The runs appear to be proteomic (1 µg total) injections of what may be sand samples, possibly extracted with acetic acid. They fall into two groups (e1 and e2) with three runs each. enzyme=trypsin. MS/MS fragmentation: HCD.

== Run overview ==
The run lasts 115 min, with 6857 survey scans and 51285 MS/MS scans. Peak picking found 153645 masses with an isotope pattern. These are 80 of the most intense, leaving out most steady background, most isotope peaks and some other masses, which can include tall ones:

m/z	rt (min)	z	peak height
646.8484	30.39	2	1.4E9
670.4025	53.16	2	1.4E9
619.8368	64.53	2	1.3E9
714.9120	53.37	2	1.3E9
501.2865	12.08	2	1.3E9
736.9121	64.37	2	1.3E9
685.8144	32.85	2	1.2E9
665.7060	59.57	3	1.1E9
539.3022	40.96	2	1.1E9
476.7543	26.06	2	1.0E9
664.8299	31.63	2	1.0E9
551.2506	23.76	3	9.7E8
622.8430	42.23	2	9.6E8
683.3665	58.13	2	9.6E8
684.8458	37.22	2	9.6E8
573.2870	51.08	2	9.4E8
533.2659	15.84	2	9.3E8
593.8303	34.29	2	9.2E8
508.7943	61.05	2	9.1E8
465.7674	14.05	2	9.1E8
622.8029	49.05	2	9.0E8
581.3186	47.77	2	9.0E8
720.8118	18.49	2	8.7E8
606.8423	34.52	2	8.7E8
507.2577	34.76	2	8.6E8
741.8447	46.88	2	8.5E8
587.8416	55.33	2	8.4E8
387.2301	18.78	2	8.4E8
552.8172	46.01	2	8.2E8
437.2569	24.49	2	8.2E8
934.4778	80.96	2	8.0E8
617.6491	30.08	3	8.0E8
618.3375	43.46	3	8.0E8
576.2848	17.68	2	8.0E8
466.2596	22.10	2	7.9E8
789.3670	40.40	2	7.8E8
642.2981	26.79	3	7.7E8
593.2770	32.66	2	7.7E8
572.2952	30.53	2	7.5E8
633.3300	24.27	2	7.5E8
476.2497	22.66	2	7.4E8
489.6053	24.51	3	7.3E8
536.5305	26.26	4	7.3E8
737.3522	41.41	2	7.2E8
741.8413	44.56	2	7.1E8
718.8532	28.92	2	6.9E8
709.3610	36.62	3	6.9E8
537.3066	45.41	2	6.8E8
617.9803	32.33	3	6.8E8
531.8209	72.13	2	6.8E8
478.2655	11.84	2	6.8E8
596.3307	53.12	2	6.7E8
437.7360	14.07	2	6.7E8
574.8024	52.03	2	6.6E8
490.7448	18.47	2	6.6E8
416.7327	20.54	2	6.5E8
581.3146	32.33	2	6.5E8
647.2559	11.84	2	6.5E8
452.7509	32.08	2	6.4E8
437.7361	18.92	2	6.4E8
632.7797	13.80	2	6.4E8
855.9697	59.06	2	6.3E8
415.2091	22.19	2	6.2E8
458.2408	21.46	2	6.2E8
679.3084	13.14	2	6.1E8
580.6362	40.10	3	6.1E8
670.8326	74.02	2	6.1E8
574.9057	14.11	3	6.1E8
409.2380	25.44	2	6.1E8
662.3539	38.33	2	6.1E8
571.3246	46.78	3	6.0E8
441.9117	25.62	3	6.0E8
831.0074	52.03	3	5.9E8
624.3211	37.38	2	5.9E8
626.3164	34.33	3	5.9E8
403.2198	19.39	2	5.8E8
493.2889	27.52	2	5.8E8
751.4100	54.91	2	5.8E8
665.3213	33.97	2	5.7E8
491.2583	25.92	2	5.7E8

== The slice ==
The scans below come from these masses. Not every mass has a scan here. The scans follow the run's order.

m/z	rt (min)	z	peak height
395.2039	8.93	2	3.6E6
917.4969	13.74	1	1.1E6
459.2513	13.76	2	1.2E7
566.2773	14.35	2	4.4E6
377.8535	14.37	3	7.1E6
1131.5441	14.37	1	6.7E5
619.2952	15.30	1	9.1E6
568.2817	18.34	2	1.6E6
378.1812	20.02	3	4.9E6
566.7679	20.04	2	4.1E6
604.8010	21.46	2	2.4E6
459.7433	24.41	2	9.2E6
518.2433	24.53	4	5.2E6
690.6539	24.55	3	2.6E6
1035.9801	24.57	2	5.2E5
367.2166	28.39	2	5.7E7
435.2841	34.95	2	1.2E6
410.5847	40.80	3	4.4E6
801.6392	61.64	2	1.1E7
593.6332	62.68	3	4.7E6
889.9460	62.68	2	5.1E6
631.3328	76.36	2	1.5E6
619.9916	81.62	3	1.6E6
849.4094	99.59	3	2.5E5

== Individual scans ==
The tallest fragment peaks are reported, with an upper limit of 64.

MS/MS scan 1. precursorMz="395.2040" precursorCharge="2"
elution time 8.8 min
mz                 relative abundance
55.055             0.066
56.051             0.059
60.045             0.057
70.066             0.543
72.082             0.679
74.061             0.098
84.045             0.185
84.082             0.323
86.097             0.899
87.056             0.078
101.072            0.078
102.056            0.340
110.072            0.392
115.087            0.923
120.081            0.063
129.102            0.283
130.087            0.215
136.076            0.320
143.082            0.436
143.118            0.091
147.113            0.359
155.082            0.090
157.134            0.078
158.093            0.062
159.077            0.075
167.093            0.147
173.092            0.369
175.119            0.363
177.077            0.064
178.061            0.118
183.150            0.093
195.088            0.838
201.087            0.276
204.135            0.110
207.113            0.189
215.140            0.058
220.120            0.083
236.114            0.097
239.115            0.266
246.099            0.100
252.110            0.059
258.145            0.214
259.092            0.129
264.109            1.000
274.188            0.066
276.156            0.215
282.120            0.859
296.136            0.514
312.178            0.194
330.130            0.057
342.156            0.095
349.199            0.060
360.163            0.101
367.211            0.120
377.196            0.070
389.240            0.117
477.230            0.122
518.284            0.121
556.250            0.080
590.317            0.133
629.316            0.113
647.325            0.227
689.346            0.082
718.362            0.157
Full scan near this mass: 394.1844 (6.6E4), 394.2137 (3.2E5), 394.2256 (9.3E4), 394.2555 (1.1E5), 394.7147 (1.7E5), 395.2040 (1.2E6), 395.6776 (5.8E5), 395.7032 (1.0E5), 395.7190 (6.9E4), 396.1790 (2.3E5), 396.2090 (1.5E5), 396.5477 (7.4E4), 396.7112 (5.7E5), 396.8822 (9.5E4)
Assignments: 147.113 y1 +K | 276.156 y2 +E | 389.240 y3 +L | 518.284 y4 +E | 647.325 y5 +E | 718.362 y6 +A | 143.082 b2 +AA | 129.102 y1-H2O | 130.087 y1-NH3 | 258.145 y2-H2O | 629.316 y5-H2O | 115.087 a2 | 330.130 int(AEE) | 84.045 imm(E-H2O) | 84.082 imm(K-NH3) | 86.097 imm(L/I) | 102.056 imm(E)
Proposed peptides:
  AAEELEK: 50%
  AAEEIEK: 50%
I/L variants: identical fragment masses.

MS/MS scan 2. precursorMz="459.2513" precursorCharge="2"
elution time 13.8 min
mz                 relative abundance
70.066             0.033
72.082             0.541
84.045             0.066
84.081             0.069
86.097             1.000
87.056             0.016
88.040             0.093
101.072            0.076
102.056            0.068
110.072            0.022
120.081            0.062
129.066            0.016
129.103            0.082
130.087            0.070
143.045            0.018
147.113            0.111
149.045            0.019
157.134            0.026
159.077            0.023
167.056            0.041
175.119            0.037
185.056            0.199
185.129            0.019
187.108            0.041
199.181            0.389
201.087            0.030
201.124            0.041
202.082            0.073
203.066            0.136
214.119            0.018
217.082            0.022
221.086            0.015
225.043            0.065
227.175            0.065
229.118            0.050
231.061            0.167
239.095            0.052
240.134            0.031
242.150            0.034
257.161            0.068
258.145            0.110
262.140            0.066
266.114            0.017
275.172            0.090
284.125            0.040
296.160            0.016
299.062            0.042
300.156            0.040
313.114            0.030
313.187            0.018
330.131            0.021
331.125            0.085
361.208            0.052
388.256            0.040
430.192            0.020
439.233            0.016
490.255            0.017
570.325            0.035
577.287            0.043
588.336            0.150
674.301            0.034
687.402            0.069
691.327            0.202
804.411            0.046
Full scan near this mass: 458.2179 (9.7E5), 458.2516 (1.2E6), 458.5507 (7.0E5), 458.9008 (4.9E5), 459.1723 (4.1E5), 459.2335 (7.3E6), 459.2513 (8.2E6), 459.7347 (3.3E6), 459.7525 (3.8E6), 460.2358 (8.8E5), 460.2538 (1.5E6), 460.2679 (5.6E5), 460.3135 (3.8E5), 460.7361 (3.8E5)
Assignments: 147.113 y1 +K | 262.140 y2 +D | 361.208 y3 +V | 490.255 y4 +E | 577.287 y5 +S | 691.327 y6 +N | 804.411 y7 +I | 227.175 b2 +LI | 129.103 y1-H2O | 130.087 y1-NH3 | 674.301 y6-NH3 | 199.181 a2 | 201.124 int(EV-CO) | 202.082 int(NS) | 217.082 int(SE) | 229.118 int(EV) | 313.114 int(NSE-H2O) | 331.125 int(NSE) | 430.192 int(NSEV) | 72.082 imm(V) | 84.045 imm(E-H2O) | 84.081 imm(K-NH3) | 86.097 imm(L/I) | 87.056 imm(N) | 88.040 imm(D) | 102.056 imm(E)
Proposed peptides:
  LINSEVDK: 99%

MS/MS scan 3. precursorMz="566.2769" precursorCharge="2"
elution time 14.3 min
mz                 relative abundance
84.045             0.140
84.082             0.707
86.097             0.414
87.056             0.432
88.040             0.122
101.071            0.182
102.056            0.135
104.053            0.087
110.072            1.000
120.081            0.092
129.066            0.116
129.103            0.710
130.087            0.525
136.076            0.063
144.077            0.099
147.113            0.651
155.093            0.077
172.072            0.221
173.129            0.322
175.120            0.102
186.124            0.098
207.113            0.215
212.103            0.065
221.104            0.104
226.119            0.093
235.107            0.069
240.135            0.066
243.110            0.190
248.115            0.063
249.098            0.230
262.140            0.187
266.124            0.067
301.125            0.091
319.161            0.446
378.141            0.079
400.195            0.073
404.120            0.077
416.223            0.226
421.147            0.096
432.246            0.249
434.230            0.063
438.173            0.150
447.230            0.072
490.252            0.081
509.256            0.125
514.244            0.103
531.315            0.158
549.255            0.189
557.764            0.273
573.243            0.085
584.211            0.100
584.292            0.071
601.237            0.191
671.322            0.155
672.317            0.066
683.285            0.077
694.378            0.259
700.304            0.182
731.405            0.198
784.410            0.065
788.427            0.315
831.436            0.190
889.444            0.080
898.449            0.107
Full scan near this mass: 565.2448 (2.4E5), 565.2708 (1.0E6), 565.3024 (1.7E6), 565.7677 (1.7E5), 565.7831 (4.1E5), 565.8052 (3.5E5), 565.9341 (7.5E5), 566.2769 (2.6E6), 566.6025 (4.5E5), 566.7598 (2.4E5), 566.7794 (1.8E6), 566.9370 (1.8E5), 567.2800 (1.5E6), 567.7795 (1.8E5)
Assignments: 147.113 y1 +K | 262.140 y2 +D | 319.161 y3 +G | 432.246 y4 +I | 531.315 y5 +V | 694.378 y6 +Y | 831.436 y7 +H | 416.223 y7++ | 509.256 y9++ +GE | 172.072 b2 +NG | 438.173 b4 +EH | 601.237 b5 +Y | 301.125 b5++ | 700.304 b6 +V | 129.103 y1-H2O | 130.087 y1-NH3 | 421.147 b4-NH3 | 584.211 b5-NH3 | 683.285 b6-NH3 | 87.056 a1 | 144.077 a2 | 573.243 a5 | 557.764 prec-NH3++ | 400.195 int(HYV) | 84.045 imm(E-H2O) | 84.082 imm(K-NH3) | 86.097 imm(L/I) | 88.040 imm(D) | 102.056 imm(E) | 110.072 imm(H) | 136.076 imm(Y)
Proposed peptides:
  NGEHYVIGDK: 99%

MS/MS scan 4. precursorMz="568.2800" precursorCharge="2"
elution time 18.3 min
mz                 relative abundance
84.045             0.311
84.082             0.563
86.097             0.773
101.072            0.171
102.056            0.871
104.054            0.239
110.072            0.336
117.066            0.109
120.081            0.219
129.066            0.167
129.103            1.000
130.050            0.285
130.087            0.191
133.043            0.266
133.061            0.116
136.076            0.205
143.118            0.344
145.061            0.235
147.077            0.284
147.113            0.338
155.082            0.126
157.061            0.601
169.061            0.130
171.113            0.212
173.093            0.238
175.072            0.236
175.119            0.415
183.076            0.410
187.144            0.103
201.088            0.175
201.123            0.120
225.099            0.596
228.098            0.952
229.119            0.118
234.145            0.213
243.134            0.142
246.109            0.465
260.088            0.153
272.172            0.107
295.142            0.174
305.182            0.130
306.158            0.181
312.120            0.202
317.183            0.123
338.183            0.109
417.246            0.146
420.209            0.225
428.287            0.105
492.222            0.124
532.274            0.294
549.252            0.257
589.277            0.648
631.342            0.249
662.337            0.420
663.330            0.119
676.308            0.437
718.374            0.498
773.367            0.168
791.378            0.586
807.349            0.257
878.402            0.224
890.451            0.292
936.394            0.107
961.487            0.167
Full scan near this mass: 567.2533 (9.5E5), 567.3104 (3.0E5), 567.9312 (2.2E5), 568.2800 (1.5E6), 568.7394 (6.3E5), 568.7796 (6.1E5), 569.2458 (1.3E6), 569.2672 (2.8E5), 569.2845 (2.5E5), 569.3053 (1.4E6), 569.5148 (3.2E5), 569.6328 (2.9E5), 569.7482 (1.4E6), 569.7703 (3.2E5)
Assignments: 147.113 y1 +K | 234.145 y2 +S | 305.182 y3 +A | 420.209 y4 +D | 549.252 y5 +E | 662.337 y6 +L | 791.378 y7 +E | 890.451 y8 +V | 961.487 y9 +A | 175.072 b2 +SS | 246.109 b3 +A | 129.103 y1-H2O | 130.087 y1-NH3 | 773.367 y7-H2O | 157.061 b2-H2O | 228.098 b3-H2O | 147.077 a2 | 84.045 imm(E-H2O) | 84.082 imm(K-NH3) | 86.097 imm(L/I) | 102.056 imm(E)
Proposed peptides:
  SSAVELEDASK: 99%

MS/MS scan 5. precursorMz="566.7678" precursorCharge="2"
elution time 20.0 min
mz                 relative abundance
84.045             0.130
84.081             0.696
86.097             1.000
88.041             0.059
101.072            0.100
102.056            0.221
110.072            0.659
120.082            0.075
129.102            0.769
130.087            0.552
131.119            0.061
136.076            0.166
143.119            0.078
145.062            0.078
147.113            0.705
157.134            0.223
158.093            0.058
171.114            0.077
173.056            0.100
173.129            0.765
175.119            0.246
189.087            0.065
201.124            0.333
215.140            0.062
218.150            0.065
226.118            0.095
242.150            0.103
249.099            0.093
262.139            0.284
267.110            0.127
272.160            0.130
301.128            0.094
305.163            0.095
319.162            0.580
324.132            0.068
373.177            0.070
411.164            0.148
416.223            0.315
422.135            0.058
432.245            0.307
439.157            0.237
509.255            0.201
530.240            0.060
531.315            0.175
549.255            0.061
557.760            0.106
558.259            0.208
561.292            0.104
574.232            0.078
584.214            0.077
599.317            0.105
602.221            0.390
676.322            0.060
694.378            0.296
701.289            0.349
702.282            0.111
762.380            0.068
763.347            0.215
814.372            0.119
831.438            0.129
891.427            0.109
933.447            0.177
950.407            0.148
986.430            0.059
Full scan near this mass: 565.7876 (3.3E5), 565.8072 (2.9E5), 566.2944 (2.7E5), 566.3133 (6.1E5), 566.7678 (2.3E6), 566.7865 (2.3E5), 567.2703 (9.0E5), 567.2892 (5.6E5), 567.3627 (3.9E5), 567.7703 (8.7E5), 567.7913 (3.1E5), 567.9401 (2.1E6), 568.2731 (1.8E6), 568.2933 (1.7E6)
Relative to scan 3, the neutral mass is about 0.98 Da heavier. The peaks in common include that scan's y2, y3, y4, y5, y6, y7, y7++ and y9++. Moved by the same mass: scan 3's b2 to 173.056, b4 to 439.157, b5 to 602.221, b6 to 701.289.
Assignments: 147.113 y1 +K | 262.139 y2 +D | 319.162 y3 +G | 432.245 y4 +I | 531.315 y5 +V | 694.378 y6 +Y | 831.438 y7 +H | 416.223 y7++ | 509.255 y9++ +GE | 173.056 b2 +N(deam)G | 439.157 b4 +EH | 602.221 b5 +Y | 701.289 b6 +V | 814.372 b7 +I | 986.430 b9 +GD | 129.102 y1-H2O | 130.087 y1-NH3 | 422.135 b4-NH3 | 584.214 b5-H2O | 88.041 a1 | 145.062 a2 | 411.164 a4 | 557.760 prec-H2O++ | 558.259 prec-NH3++ | 143.119 int(IG-CO) | 171.114 int(IG) | 249.099 int(EH-H2O) | 267.110 int(EH) | 301.128 int(HY) | 324.132 int(GEH) | 84.045 imm(E-H2O) | 84.081 imm(K-NH3) | 86.097 imm(L/I) | 102.056 imm(E) | 110.072 imm(H) | 136.076 imm(Y)
Proposed peptides:
  N(deam)GEHYVIGDK: 99%

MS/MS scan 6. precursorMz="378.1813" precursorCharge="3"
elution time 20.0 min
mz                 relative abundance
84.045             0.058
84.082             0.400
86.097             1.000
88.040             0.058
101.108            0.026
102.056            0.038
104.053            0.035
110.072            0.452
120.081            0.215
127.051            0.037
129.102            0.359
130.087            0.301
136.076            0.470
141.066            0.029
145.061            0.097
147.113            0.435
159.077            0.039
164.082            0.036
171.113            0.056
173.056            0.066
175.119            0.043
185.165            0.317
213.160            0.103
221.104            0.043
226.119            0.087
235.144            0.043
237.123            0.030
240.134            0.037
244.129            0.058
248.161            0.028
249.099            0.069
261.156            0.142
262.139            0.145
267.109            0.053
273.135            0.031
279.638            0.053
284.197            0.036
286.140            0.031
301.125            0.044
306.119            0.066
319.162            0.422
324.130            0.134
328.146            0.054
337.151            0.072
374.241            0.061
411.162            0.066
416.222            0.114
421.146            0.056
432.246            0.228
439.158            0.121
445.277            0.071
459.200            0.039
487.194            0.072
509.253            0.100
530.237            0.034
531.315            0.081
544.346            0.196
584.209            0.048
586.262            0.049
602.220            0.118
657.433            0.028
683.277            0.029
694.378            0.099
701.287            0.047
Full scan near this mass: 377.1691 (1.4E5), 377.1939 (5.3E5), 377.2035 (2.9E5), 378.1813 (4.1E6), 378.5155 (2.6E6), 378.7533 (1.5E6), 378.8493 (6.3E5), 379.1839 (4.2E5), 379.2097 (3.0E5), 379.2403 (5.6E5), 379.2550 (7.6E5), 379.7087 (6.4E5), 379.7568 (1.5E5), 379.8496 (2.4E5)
Same neutral mass as scan 5, in a different charge state and at about the same time. Recurring here: that scan's y1, y2, y3, y4, y5, y6, y7++ and y9++.
Assignments: 147.113 y1 +K | 262.139 y2 +D | 319.162 y3 +G | 432.246 y4 +I | 531.315 y5 +V | 694.378 y6 +Y | 416.222 y7++ +H | 509.253 y9++ +GE | 173.056 b2 +N(deam)G | 439.158 b4 +EH | 602.220 b5 +Y | 701.287 b6 +V | 129.102 y1-H2O | 130.087 y1-NH3 | 244.129 y2-H2O | 421.146 b4-H2O | 584.209 b5-H2O | 683.277 b6-H2O | 88.040 a1 | 145.061 a2 | 411.162 a4 | 171.113 int(IG) | 185.165 int(VI-CO) | 213.160 int(VI) | 249.099 int(EH-H2O) | 267.109 int(EH) | 286.140 int(IGD) | 306.119 int(GEH-H2O) | 324.130 int(GEH) | 487.194 int(GEHY) | 84.045 imm(E-H2O) | 84.082 imm(K-NH3) | 86.097 imm(L/I) | 101.108 imm(K) | 102.056 imm(E) | 110.072 imm(H) | 136.076 imm(Y)
Proposed peptides:
  N(deam)GEHYVIGDK: 99%

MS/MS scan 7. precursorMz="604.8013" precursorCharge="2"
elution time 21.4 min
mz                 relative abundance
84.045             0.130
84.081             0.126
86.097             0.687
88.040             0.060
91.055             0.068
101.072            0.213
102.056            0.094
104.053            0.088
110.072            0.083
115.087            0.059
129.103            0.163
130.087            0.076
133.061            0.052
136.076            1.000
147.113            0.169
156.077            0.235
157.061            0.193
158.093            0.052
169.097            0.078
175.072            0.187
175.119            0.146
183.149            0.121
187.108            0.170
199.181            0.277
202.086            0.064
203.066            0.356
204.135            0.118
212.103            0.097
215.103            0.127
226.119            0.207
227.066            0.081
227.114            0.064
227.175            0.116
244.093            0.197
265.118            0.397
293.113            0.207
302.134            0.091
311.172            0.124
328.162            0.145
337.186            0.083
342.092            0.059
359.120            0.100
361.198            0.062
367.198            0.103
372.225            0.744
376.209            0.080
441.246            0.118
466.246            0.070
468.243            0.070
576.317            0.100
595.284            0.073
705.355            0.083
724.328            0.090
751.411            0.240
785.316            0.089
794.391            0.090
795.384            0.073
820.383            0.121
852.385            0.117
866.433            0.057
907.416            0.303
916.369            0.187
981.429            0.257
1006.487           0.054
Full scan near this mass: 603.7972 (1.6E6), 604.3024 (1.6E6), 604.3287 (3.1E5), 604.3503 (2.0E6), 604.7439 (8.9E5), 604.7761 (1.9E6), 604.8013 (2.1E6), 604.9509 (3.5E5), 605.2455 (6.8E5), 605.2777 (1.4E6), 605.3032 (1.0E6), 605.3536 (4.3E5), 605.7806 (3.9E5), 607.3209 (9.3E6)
Assignments: 156.077 y1 +H | 227.114 y2 +A | 328.162 y3 +T | 441.246 y4 +I | 751.411 y7 +PNV | 376.209 y7++ | 866.433 y8 +D | 215.103 b2 +VD | 187.108 a2 | 311.172 int(PNV) | 359.120 int(DQD) | 84.045 imm(Q-NH3) | 86.097 imm(L/I) | 88.040 imm(D) | 101.072 imm(Q) | 110.072 imm(H)
Proposed peptides:
  VDQDPNVITAH: 95%

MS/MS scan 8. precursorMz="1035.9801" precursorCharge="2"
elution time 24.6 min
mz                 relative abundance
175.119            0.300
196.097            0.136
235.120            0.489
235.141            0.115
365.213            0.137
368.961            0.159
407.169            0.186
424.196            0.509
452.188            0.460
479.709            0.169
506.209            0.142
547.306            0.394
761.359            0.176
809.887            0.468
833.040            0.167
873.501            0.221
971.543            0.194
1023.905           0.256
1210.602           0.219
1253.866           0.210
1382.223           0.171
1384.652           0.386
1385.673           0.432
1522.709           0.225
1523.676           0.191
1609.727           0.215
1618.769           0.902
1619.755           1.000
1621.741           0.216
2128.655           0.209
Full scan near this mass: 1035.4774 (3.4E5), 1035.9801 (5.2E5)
Assignments: 175.119 y1 +R | 547.306 y4 +MQI | 1210.602 y10 | 1384.652 y12 +SS | 761.359 y13++ +H | 1618.769 y14 +P | 809.887 y14++ | 452.188 b4 | 424.196 a4
Proposed peptides:
  AENHPHSSQLYGSDMQIR at M+1: 90%

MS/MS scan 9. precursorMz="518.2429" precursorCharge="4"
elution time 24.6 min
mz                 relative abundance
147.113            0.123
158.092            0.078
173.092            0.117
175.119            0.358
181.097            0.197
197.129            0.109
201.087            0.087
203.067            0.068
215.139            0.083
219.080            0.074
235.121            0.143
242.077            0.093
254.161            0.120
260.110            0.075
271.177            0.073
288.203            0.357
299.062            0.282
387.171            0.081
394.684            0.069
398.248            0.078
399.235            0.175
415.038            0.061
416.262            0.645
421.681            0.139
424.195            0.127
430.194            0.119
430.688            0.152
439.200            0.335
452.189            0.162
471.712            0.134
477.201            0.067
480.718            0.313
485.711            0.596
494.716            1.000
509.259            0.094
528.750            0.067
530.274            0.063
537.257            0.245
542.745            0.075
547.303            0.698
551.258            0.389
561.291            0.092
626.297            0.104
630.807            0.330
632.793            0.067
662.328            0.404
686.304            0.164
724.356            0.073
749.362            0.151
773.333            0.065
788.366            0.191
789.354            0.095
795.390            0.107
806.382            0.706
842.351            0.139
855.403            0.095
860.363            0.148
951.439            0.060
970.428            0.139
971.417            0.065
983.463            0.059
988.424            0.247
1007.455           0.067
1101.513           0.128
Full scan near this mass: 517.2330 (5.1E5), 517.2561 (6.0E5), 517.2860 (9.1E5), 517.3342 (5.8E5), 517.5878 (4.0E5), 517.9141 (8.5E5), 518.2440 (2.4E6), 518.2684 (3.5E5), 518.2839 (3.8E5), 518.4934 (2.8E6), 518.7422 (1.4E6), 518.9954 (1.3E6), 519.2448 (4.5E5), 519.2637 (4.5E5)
Assignments: 175.119 y1 +R | 288.203 y2 +I | 416.262 y3 +Q | 547.303 y4 +M | 662.328 y5 +D | 749.362 y6 +S | 806.382 y7 +G | 201.087 b2 +AE | 452.189 b4 +NH | 686.304 b6 +PH | 773.333 b7 +S | 387.171 b7++ | 860.363 b8 +S | 430.688 b8++ | 988.424 b9 +Q | 494.716 b9++ | 1101.513 b10 +L | 551.258 b10++ | 632.793 b11++ +Y | 158.092 y1-NH3 | 271.177 y2-NH3 | 399.235 y3-NH3 | 530.274 y4-NH3 | 788.366 y7-H2O | 789.354 y7-NH3 | 951.439 y8-H2O | 842.351 b8-H2O | 421.681 b8-H2O++ | 485.711 b9-H2O++ | 542.745 b10-NH3++ | 173.092 a2 | 424.195 a4 | 203.067 int(SD) | 235.121 int(HP)
Proposed peptides:
  AENHPHSSQLYGSDMQIR: 99%

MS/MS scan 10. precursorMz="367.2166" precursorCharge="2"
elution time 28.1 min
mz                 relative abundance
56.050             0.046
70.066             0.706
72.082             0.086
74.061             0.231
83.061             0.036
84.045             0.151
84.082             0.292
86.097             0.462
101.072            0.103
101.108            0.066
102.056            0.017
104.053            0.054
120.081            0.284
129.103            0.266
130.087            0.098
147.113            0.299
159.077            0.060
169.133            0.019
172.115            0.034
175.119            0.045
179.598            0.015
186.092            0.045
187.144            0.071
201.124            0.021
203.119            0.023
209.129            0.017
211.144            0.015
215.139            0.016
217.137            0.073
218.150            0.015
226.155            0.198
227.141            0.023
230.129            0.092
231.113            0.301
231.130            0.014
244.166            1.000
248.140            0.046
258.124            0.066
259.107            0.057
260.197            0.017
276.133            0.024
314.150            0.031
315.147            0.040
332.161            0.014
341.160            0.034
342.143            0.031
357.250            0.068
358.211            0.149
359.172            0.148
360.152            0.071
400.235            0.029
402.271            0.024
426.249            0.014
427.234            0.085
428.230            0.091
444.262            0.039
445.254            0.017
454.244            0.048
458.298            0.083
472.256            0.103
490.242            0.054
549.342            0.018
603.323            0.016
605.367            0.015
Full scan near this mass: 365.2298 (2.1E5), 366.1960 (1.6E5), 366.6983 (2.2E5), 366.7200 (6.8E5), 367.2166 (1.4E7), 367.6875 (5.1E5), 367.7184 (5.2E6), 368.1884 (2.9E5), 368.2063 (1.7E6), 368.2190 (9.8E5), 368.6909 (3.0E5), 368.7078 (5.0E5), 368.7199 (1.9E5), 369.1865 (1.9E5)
Assignments: 147.113 y1 +K | 260.197 y2 +L | 402.271 y4 +AA | 201.124 b2 +SI | 332.161 b3 +M | 129.103 y1-H2O | 130.087 y1-NH3 | 314.150 b3-H2O | 358.211 prec-H2O++ | 84.082 imm(K-NH3) | 86.097 imm(L/I) | 101.108 imm(K) | 104.053 imm(M)
Proposed peptides:
  SIMAALK: 30%
  SMLLAAK: 10%
  something unlisted: 60%
The evidence is split between these peptides.

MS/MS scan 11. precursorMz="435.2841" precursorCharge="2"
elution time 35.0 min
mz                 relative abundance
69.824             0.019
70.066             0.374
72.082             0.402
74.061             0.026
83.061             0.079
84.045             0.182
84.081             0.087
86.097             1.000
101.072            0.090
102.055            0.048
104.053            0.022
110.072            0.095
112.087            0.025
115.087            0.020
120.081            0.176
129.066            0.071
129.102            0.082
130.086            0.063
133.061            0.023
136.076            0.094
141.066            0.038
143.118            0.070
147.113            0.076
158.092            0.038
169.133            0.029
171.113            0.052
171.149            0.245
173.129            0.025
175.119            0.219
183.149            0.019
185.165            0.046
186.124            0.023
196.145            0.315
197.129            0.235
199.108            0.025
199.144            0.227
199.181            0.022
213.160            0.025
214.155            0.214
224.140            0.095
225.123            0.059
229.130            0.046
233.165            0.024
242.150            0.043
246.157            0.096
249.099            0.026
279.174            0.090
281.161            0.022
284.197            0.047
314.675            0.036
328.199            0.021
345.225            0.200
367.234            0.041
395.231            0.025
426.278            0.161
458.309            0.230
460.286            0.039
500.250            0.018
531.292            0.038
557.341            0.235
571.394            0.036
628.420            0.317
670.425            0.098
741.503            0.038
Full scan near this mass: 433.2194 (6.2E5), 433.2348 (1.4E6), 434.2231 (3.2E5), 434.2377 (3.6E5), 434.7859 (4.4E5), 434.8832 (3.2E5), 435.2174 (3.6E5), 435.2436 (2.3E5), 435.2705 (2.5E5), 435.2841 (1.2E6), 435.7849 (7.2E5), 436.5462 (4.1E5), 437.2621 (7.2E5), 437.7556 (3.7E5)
Assignments: 175.119 y1 +R | 246.157 y2 +A | 345.225 y3 +V | 458.309 y4 +I | 571.394 y5 +L | 628.420 y6 +G | 741.503 y7 +L | 242.150 b2 +QL | 158.092 y1-NH3 | 229.130 y2-NH3 | 328.199 y3-NH3 | 224.140 b2-H2O | 225.123 b2-NH3 | 281.161 b3-H2O | 395.231 b4-NH3 | 101.072 a1 | 214.155 a2 | 426.278 prec-H2O++ | 143.118 int(LG-CO) | 171.113 int(LG) | 185.165 int(IV-CO) | 213.160 int(IV) | 284.197 int(LGL) | 72.082 imm(V) | 84.045 imm(Q-NH3) | 86.097 imm(L/I) | 112.087 imm(R-NH3)
Proposed peptides:
  QLGLIVAR: 99%

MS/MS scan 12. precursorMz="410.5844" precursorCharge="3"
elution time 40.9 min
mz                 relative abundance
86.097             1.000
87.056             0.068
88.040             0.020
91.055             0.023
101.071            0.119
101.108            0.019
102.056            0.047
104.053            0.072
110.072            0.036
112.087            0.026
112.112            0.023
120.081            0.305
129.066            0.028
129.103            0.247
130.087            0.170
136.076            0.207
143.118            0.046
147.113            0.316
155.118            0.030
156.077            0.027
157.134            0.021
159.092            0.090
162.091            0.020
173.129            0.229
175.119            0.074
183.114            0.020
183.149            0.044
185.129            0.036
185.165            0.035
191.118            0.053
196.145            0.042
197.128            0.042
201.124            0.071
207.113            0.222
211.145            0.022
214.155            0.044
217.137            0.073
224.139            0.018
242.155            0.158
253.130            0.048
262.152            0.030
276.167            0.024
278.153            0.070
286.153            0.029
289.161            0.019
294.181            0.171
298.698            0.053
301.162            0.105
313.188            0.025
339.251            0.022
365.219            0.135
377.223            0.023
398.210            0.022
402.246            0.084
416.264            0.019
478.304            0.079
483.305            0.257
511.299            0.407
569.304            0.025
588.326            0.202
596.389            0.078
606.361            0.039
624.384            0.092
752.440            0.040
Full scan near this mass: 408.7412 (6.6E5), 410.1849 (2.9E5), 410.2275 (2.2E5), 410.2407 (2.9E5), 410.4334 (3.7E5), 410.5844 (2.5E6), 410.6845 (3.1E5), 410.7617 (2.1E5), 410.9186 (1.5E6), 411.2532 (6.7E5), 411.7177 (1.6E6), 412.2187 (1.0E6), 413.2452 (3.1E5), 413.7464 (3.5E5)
Assignments: 147.113 y1 +K | 294.181 y2 +F | 365.219 y3 +A | 183.114 y3++ | 478.304 y4 +I | 606.361 y5 +Q | 301.162 b3 +GSR | 511.299 b5 +PI | 624.384 b6 +I | 752.440 b7 +Q | 129.103 y1-H2O | 130.087 y1-NH3 | 483.305 a5 | 596.389 a6 | 157.134 int(IA-CO) | 183.149 int(PI-CO) | 185.129 int(IA) | 211.145 int(PI) | 313.188 int(QIA) | 86.097 imm(L/I) | 101.071 imm(Q) | 101.108 imm(K) | 112.087 imm(R-NH3) | 120.081 imm(F)
Proposed peptides:
  GSRPIIQIAFK: 99%

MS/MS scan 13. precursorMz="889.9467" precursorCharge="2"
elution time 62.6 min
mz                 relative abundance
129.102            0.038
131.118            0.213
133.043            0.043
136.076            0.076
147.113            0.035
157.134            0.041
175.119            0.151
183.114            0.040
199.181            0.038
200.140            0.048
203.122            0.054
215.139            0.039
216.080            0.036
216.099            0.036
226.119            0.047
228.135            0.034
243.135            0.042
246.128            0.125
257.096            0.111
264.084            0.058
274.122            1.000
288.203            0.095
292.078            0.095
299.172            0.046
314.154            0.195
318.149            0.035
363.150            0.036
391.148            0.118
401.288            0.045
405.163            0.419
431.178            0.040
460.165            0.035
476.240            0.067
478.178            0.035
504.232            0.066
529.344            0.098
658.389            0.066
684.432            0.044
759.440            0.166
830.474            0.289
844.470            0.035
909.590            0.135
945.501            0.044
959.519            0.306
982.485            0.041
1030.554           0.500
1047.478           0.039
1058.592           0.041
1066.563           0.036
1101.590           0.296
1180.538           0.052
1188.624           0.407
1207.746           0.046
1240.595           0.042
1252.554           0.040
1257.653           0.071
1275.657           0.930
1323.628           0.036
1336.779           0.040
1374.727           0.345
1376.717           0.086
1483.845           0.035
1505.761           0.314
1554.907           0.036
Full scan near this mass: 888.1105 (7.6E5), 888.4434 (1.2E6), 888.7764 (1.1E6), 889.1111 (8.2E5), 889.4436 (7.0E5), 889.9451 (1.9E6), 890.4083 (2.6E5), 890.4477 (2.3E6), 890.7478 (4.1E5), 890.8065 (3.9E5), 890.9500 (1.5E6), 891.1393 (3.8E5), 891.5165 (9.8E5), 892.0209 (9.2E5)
Assignments: 175.119 y1 +R | 288.203 y2 +L | 401.288 y3 +I | 529.344 y4 +Q | 658.389 y5 +E | 759.440 y6 +T | 830.474 y7 +A | 959.519 y8 +E | 1030.554 y9 +A | 1101.590 y10 +A | 1188.624 y11 +S | 1275.657 y12 +S | 1374.727 y13 +V | 1505.761 y14 +M | 274.122 b2 +LC(cam) | 405.163 b3 +M | 504.232 b4 +V | 1257.653 y12-H2O | 246.128 a2 | 476.240 a4 | 264.084 int(C(cam)M-CO) | 292.078 int(C(cam)M) | 318.149 int(MVS) | 391.148 int(C(cam)MV) | 431.178 int(EATE) | 478.178 int(C(cam)MVS) | 133.043 imm(C(cam))
Proposed peptides:
  LC(cam)MVSSAAEATEQILR: 99%

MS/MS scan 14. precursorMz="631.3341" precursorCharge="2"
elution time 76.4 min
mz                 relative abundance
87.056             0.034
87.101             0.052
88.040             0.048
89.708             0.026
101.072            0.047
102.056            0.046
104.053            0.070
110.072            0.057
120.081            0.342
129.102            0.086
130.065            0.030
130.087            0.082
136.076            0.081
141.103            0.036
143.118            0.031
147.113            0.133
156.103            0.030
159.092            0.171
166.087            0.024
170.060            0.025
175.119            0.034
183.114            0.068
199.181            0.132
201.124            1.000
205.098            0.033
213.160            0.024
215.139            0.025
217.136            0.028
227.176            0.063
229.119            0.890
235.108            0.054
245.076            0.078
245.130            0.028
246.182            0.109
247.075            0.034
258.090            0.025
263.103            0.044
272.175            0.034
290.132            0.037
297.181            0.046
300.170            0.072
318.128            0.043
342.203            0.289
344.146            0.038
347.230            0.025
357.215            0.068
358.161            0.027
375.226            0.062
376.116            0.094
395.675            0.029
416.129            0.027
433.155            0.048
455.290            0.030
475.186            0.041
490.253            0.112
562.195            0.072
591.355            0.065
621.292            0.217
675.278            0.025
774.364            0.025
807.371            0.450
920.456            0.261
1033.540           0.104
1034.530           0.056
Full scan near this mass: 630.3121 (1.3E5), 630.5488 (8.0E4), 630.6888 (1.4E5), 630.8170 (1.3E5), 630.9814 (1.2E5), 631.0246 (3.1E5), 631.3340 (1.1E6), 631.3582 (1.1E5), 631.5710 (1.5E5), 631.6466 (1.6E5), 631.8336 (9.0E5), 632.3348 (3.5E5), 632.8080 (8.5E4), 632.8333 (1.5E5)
Assignments: 147.113 y1 +K | 246.182 y2 +V | 375.226 y3 +E | 490.253 y4 +D | 621.292 y5 +M | 807.371 y6 +W | 920.456 y7 +L | 1033.540 y8 +L | 229.119 b2 +DL | 342.203 b3 +L | 455.290 b4 +L | 129.102 y1-H2O | 130.087 y1-NH3 | 357.215 y3-H2O | 395.675 y6-NH3++ | 88.040 a1 | 201.124 a2 | 199.181 int(LL-CO) | 227.176 int(LL) | 245.076 int(DE) | 247.075 int(MD) | 272.175 int(LW-CO) | 290.132 int(WM-CO) | 300.170 int(LW) | 318.128 int(WM) | 344.146 int(DEV) | 376.116 int(MDE) | 433.155 int(WMD) | 475.186 int(MDEV) | 562.195 int(WMDE) | 102.056 imm(E) | 104.053 imm(M) | 159.092 imm(W)
Proposed peptides:
  DLLLWMDEVK: 90%

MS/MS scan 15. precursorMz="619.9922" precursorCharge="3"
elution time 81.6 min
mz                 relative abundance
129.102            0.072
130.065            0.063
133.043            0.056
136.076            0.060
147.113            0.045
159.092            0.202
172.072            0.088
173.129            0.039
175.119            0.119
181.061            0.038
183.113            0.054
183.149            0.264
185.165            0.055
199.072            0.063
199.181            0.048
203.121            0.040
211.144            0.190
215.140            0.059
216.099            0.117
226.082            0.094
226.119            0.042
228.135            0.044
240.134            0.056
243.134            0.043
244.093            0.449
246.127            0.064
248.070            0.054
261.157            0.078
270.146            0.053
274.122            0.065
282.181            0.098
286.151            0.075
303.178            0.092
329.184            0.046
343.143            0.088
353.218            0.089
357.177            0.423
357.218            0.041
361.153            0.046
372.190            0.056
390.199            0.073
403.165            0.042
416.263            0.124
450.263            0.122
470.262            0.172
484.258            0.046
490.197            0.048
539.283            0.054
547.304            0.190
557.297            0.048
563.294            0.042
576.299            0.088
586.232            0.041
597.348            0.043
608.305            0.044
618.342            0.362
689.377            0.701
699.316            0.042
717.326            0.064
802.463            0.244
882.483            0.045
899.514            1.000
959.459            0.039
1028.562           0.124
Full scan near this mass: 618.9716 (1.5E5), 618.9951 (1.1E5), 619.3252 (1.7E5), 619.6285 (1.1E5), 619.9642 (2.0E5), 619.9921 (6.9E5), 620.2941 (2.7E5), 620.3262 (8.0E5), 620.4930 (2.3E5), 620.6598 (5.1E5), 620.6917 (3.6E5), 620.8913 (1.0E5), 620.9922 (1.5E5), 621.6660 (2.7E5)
Assignments: 175.119 y1 +R | 303.178 y2 +Q | 416.263 y3 +I | 547.304 y4 +M | 618.342 y5 +A | 689.377 y6 +A | 802.463 y7 +L | 899.514 y8 +P | 450.263 y8++ | 1028.562 y9 +E | 244.093 b2 +NE | 357.177 b3 +I | 470.262 b4 +L | 557.297 b5 +S | 717.326 b6 +C(cam) | 959.459 b8 +LE | 286.151 y2-NH3 | 882.483 y8-NH3 | 226.082 b2-H2O | 539.283 b5-H2O | 699.316 b6-H2O | 216.099 a2 | 329.184 a3 | 183.149 int(PL-CO) | 211.144 int(PL) | 215.140 int(EI-CO) | 243.134 int(EI) | 246.127 int(C(cam)L-CO) | 248.070 int(SC(cam)) | 274.122 int(C(cam)L) | 282.181 int(PLA) | 343.143 int(LSC(cam)-H2O) | 353.218 int(PLAA) | 361.153 int(LSC(cam)) | 403.165 int(C(cam)LE) | 484.258 int(PLAAM) | 490.197 int(SC(cam)LE) | 597.348 int(PLAAMI) | 133.043 imm(C(cam))
Proposed peptides:
  NEILSC(cam)LEPLAAMIQR: 99%

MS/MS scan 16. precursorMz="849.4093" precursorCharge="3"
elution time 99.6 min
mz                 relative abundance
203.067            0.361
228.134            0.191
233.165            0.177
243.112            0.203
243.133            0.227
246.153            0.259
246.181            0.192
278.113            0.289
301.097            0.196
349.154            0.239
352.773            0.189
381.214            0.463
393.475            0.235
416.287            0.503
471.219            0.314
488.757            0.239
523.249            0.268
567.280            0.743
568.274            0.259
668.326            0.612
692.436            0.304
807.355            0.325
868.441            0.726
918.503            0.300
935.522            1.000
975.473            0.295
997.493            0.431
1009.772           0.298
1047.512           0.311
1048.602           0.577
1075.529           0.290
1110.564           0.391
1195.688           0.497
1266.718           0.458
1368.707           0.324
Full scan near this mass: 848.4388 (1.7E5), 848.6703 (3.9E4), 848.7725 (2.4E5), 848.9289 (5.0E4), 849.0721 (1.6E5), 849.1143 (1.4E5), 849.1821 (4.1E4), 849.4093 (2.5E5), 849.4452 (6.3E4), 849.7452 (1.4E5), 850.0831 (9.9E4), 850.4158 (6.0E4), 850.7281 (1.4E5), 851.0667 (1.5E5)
Assignments: 246.181 y2 +VK | 416.287 y4 +GL | 692.436 y6 +YL | 935.522 y8 +NE | 1048.602 y9 +I | 1195.688 y10 +F | 1266.718 y11 +A | 203.067 b2 +SD | 918.503 y8-NH3 | 349.154 int(YNA)
Proposed peptides:
  SDADNDVEGVYNAFINEYLGLVK at M+1: 75%
  SDADN(deam)DVEGVYNAFINEYLGLVK: 10%
  something unlisted: 15%
A deamidated peptide is hard to tell from a heavier isotope of the unmodified one.

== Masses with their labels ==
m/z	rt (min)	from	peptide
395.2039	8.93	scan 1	AAEELEK (I or L uncertain)
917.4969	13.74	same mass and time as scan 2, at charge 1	LINSEVDK
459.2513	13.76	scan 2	LINSEVDK
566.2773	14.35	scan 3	NGEHYVIGDK
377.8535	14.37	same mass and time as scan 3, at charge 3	NGEHYVIGDK
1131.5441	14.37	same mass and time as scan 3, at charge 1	NGEHYVIGDK
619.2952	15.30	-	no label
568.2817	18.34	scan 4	SSAVELEDASK
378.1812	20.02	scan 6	N(deam)GEHYVIGDK
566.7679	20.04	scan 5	N(deam)GEHYVIGDK
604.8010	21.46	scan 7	VDQDPNVITAH
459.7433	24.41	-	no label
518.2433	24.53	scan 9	AENHPHSSQLYGSDMQIR
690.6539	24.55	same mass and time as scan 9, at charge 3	AENHPHSSQLYGSDMQIR
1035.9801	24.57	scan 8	AENHPHSSQLYGSDMQIR at M+1
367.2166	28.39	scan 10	SIMAALK (only a guess)
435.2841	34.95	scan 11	QLGLIVAR
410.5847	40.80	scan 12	GSRPIIQIAFK
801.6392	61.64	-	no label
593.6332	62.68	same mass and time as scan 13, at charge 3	LC(cam)MVSSAAEATEQILR
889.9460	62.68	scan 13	LC(cam)MVSSAAEATEQILR
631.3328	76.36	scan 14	DLLLWMDEVK
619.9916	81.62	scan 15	NEILSC(cam)LEPLAAMIQR
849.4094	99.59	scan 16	SDADNDVEGVYNAFINEYLGLVK at M+1 (uncertain)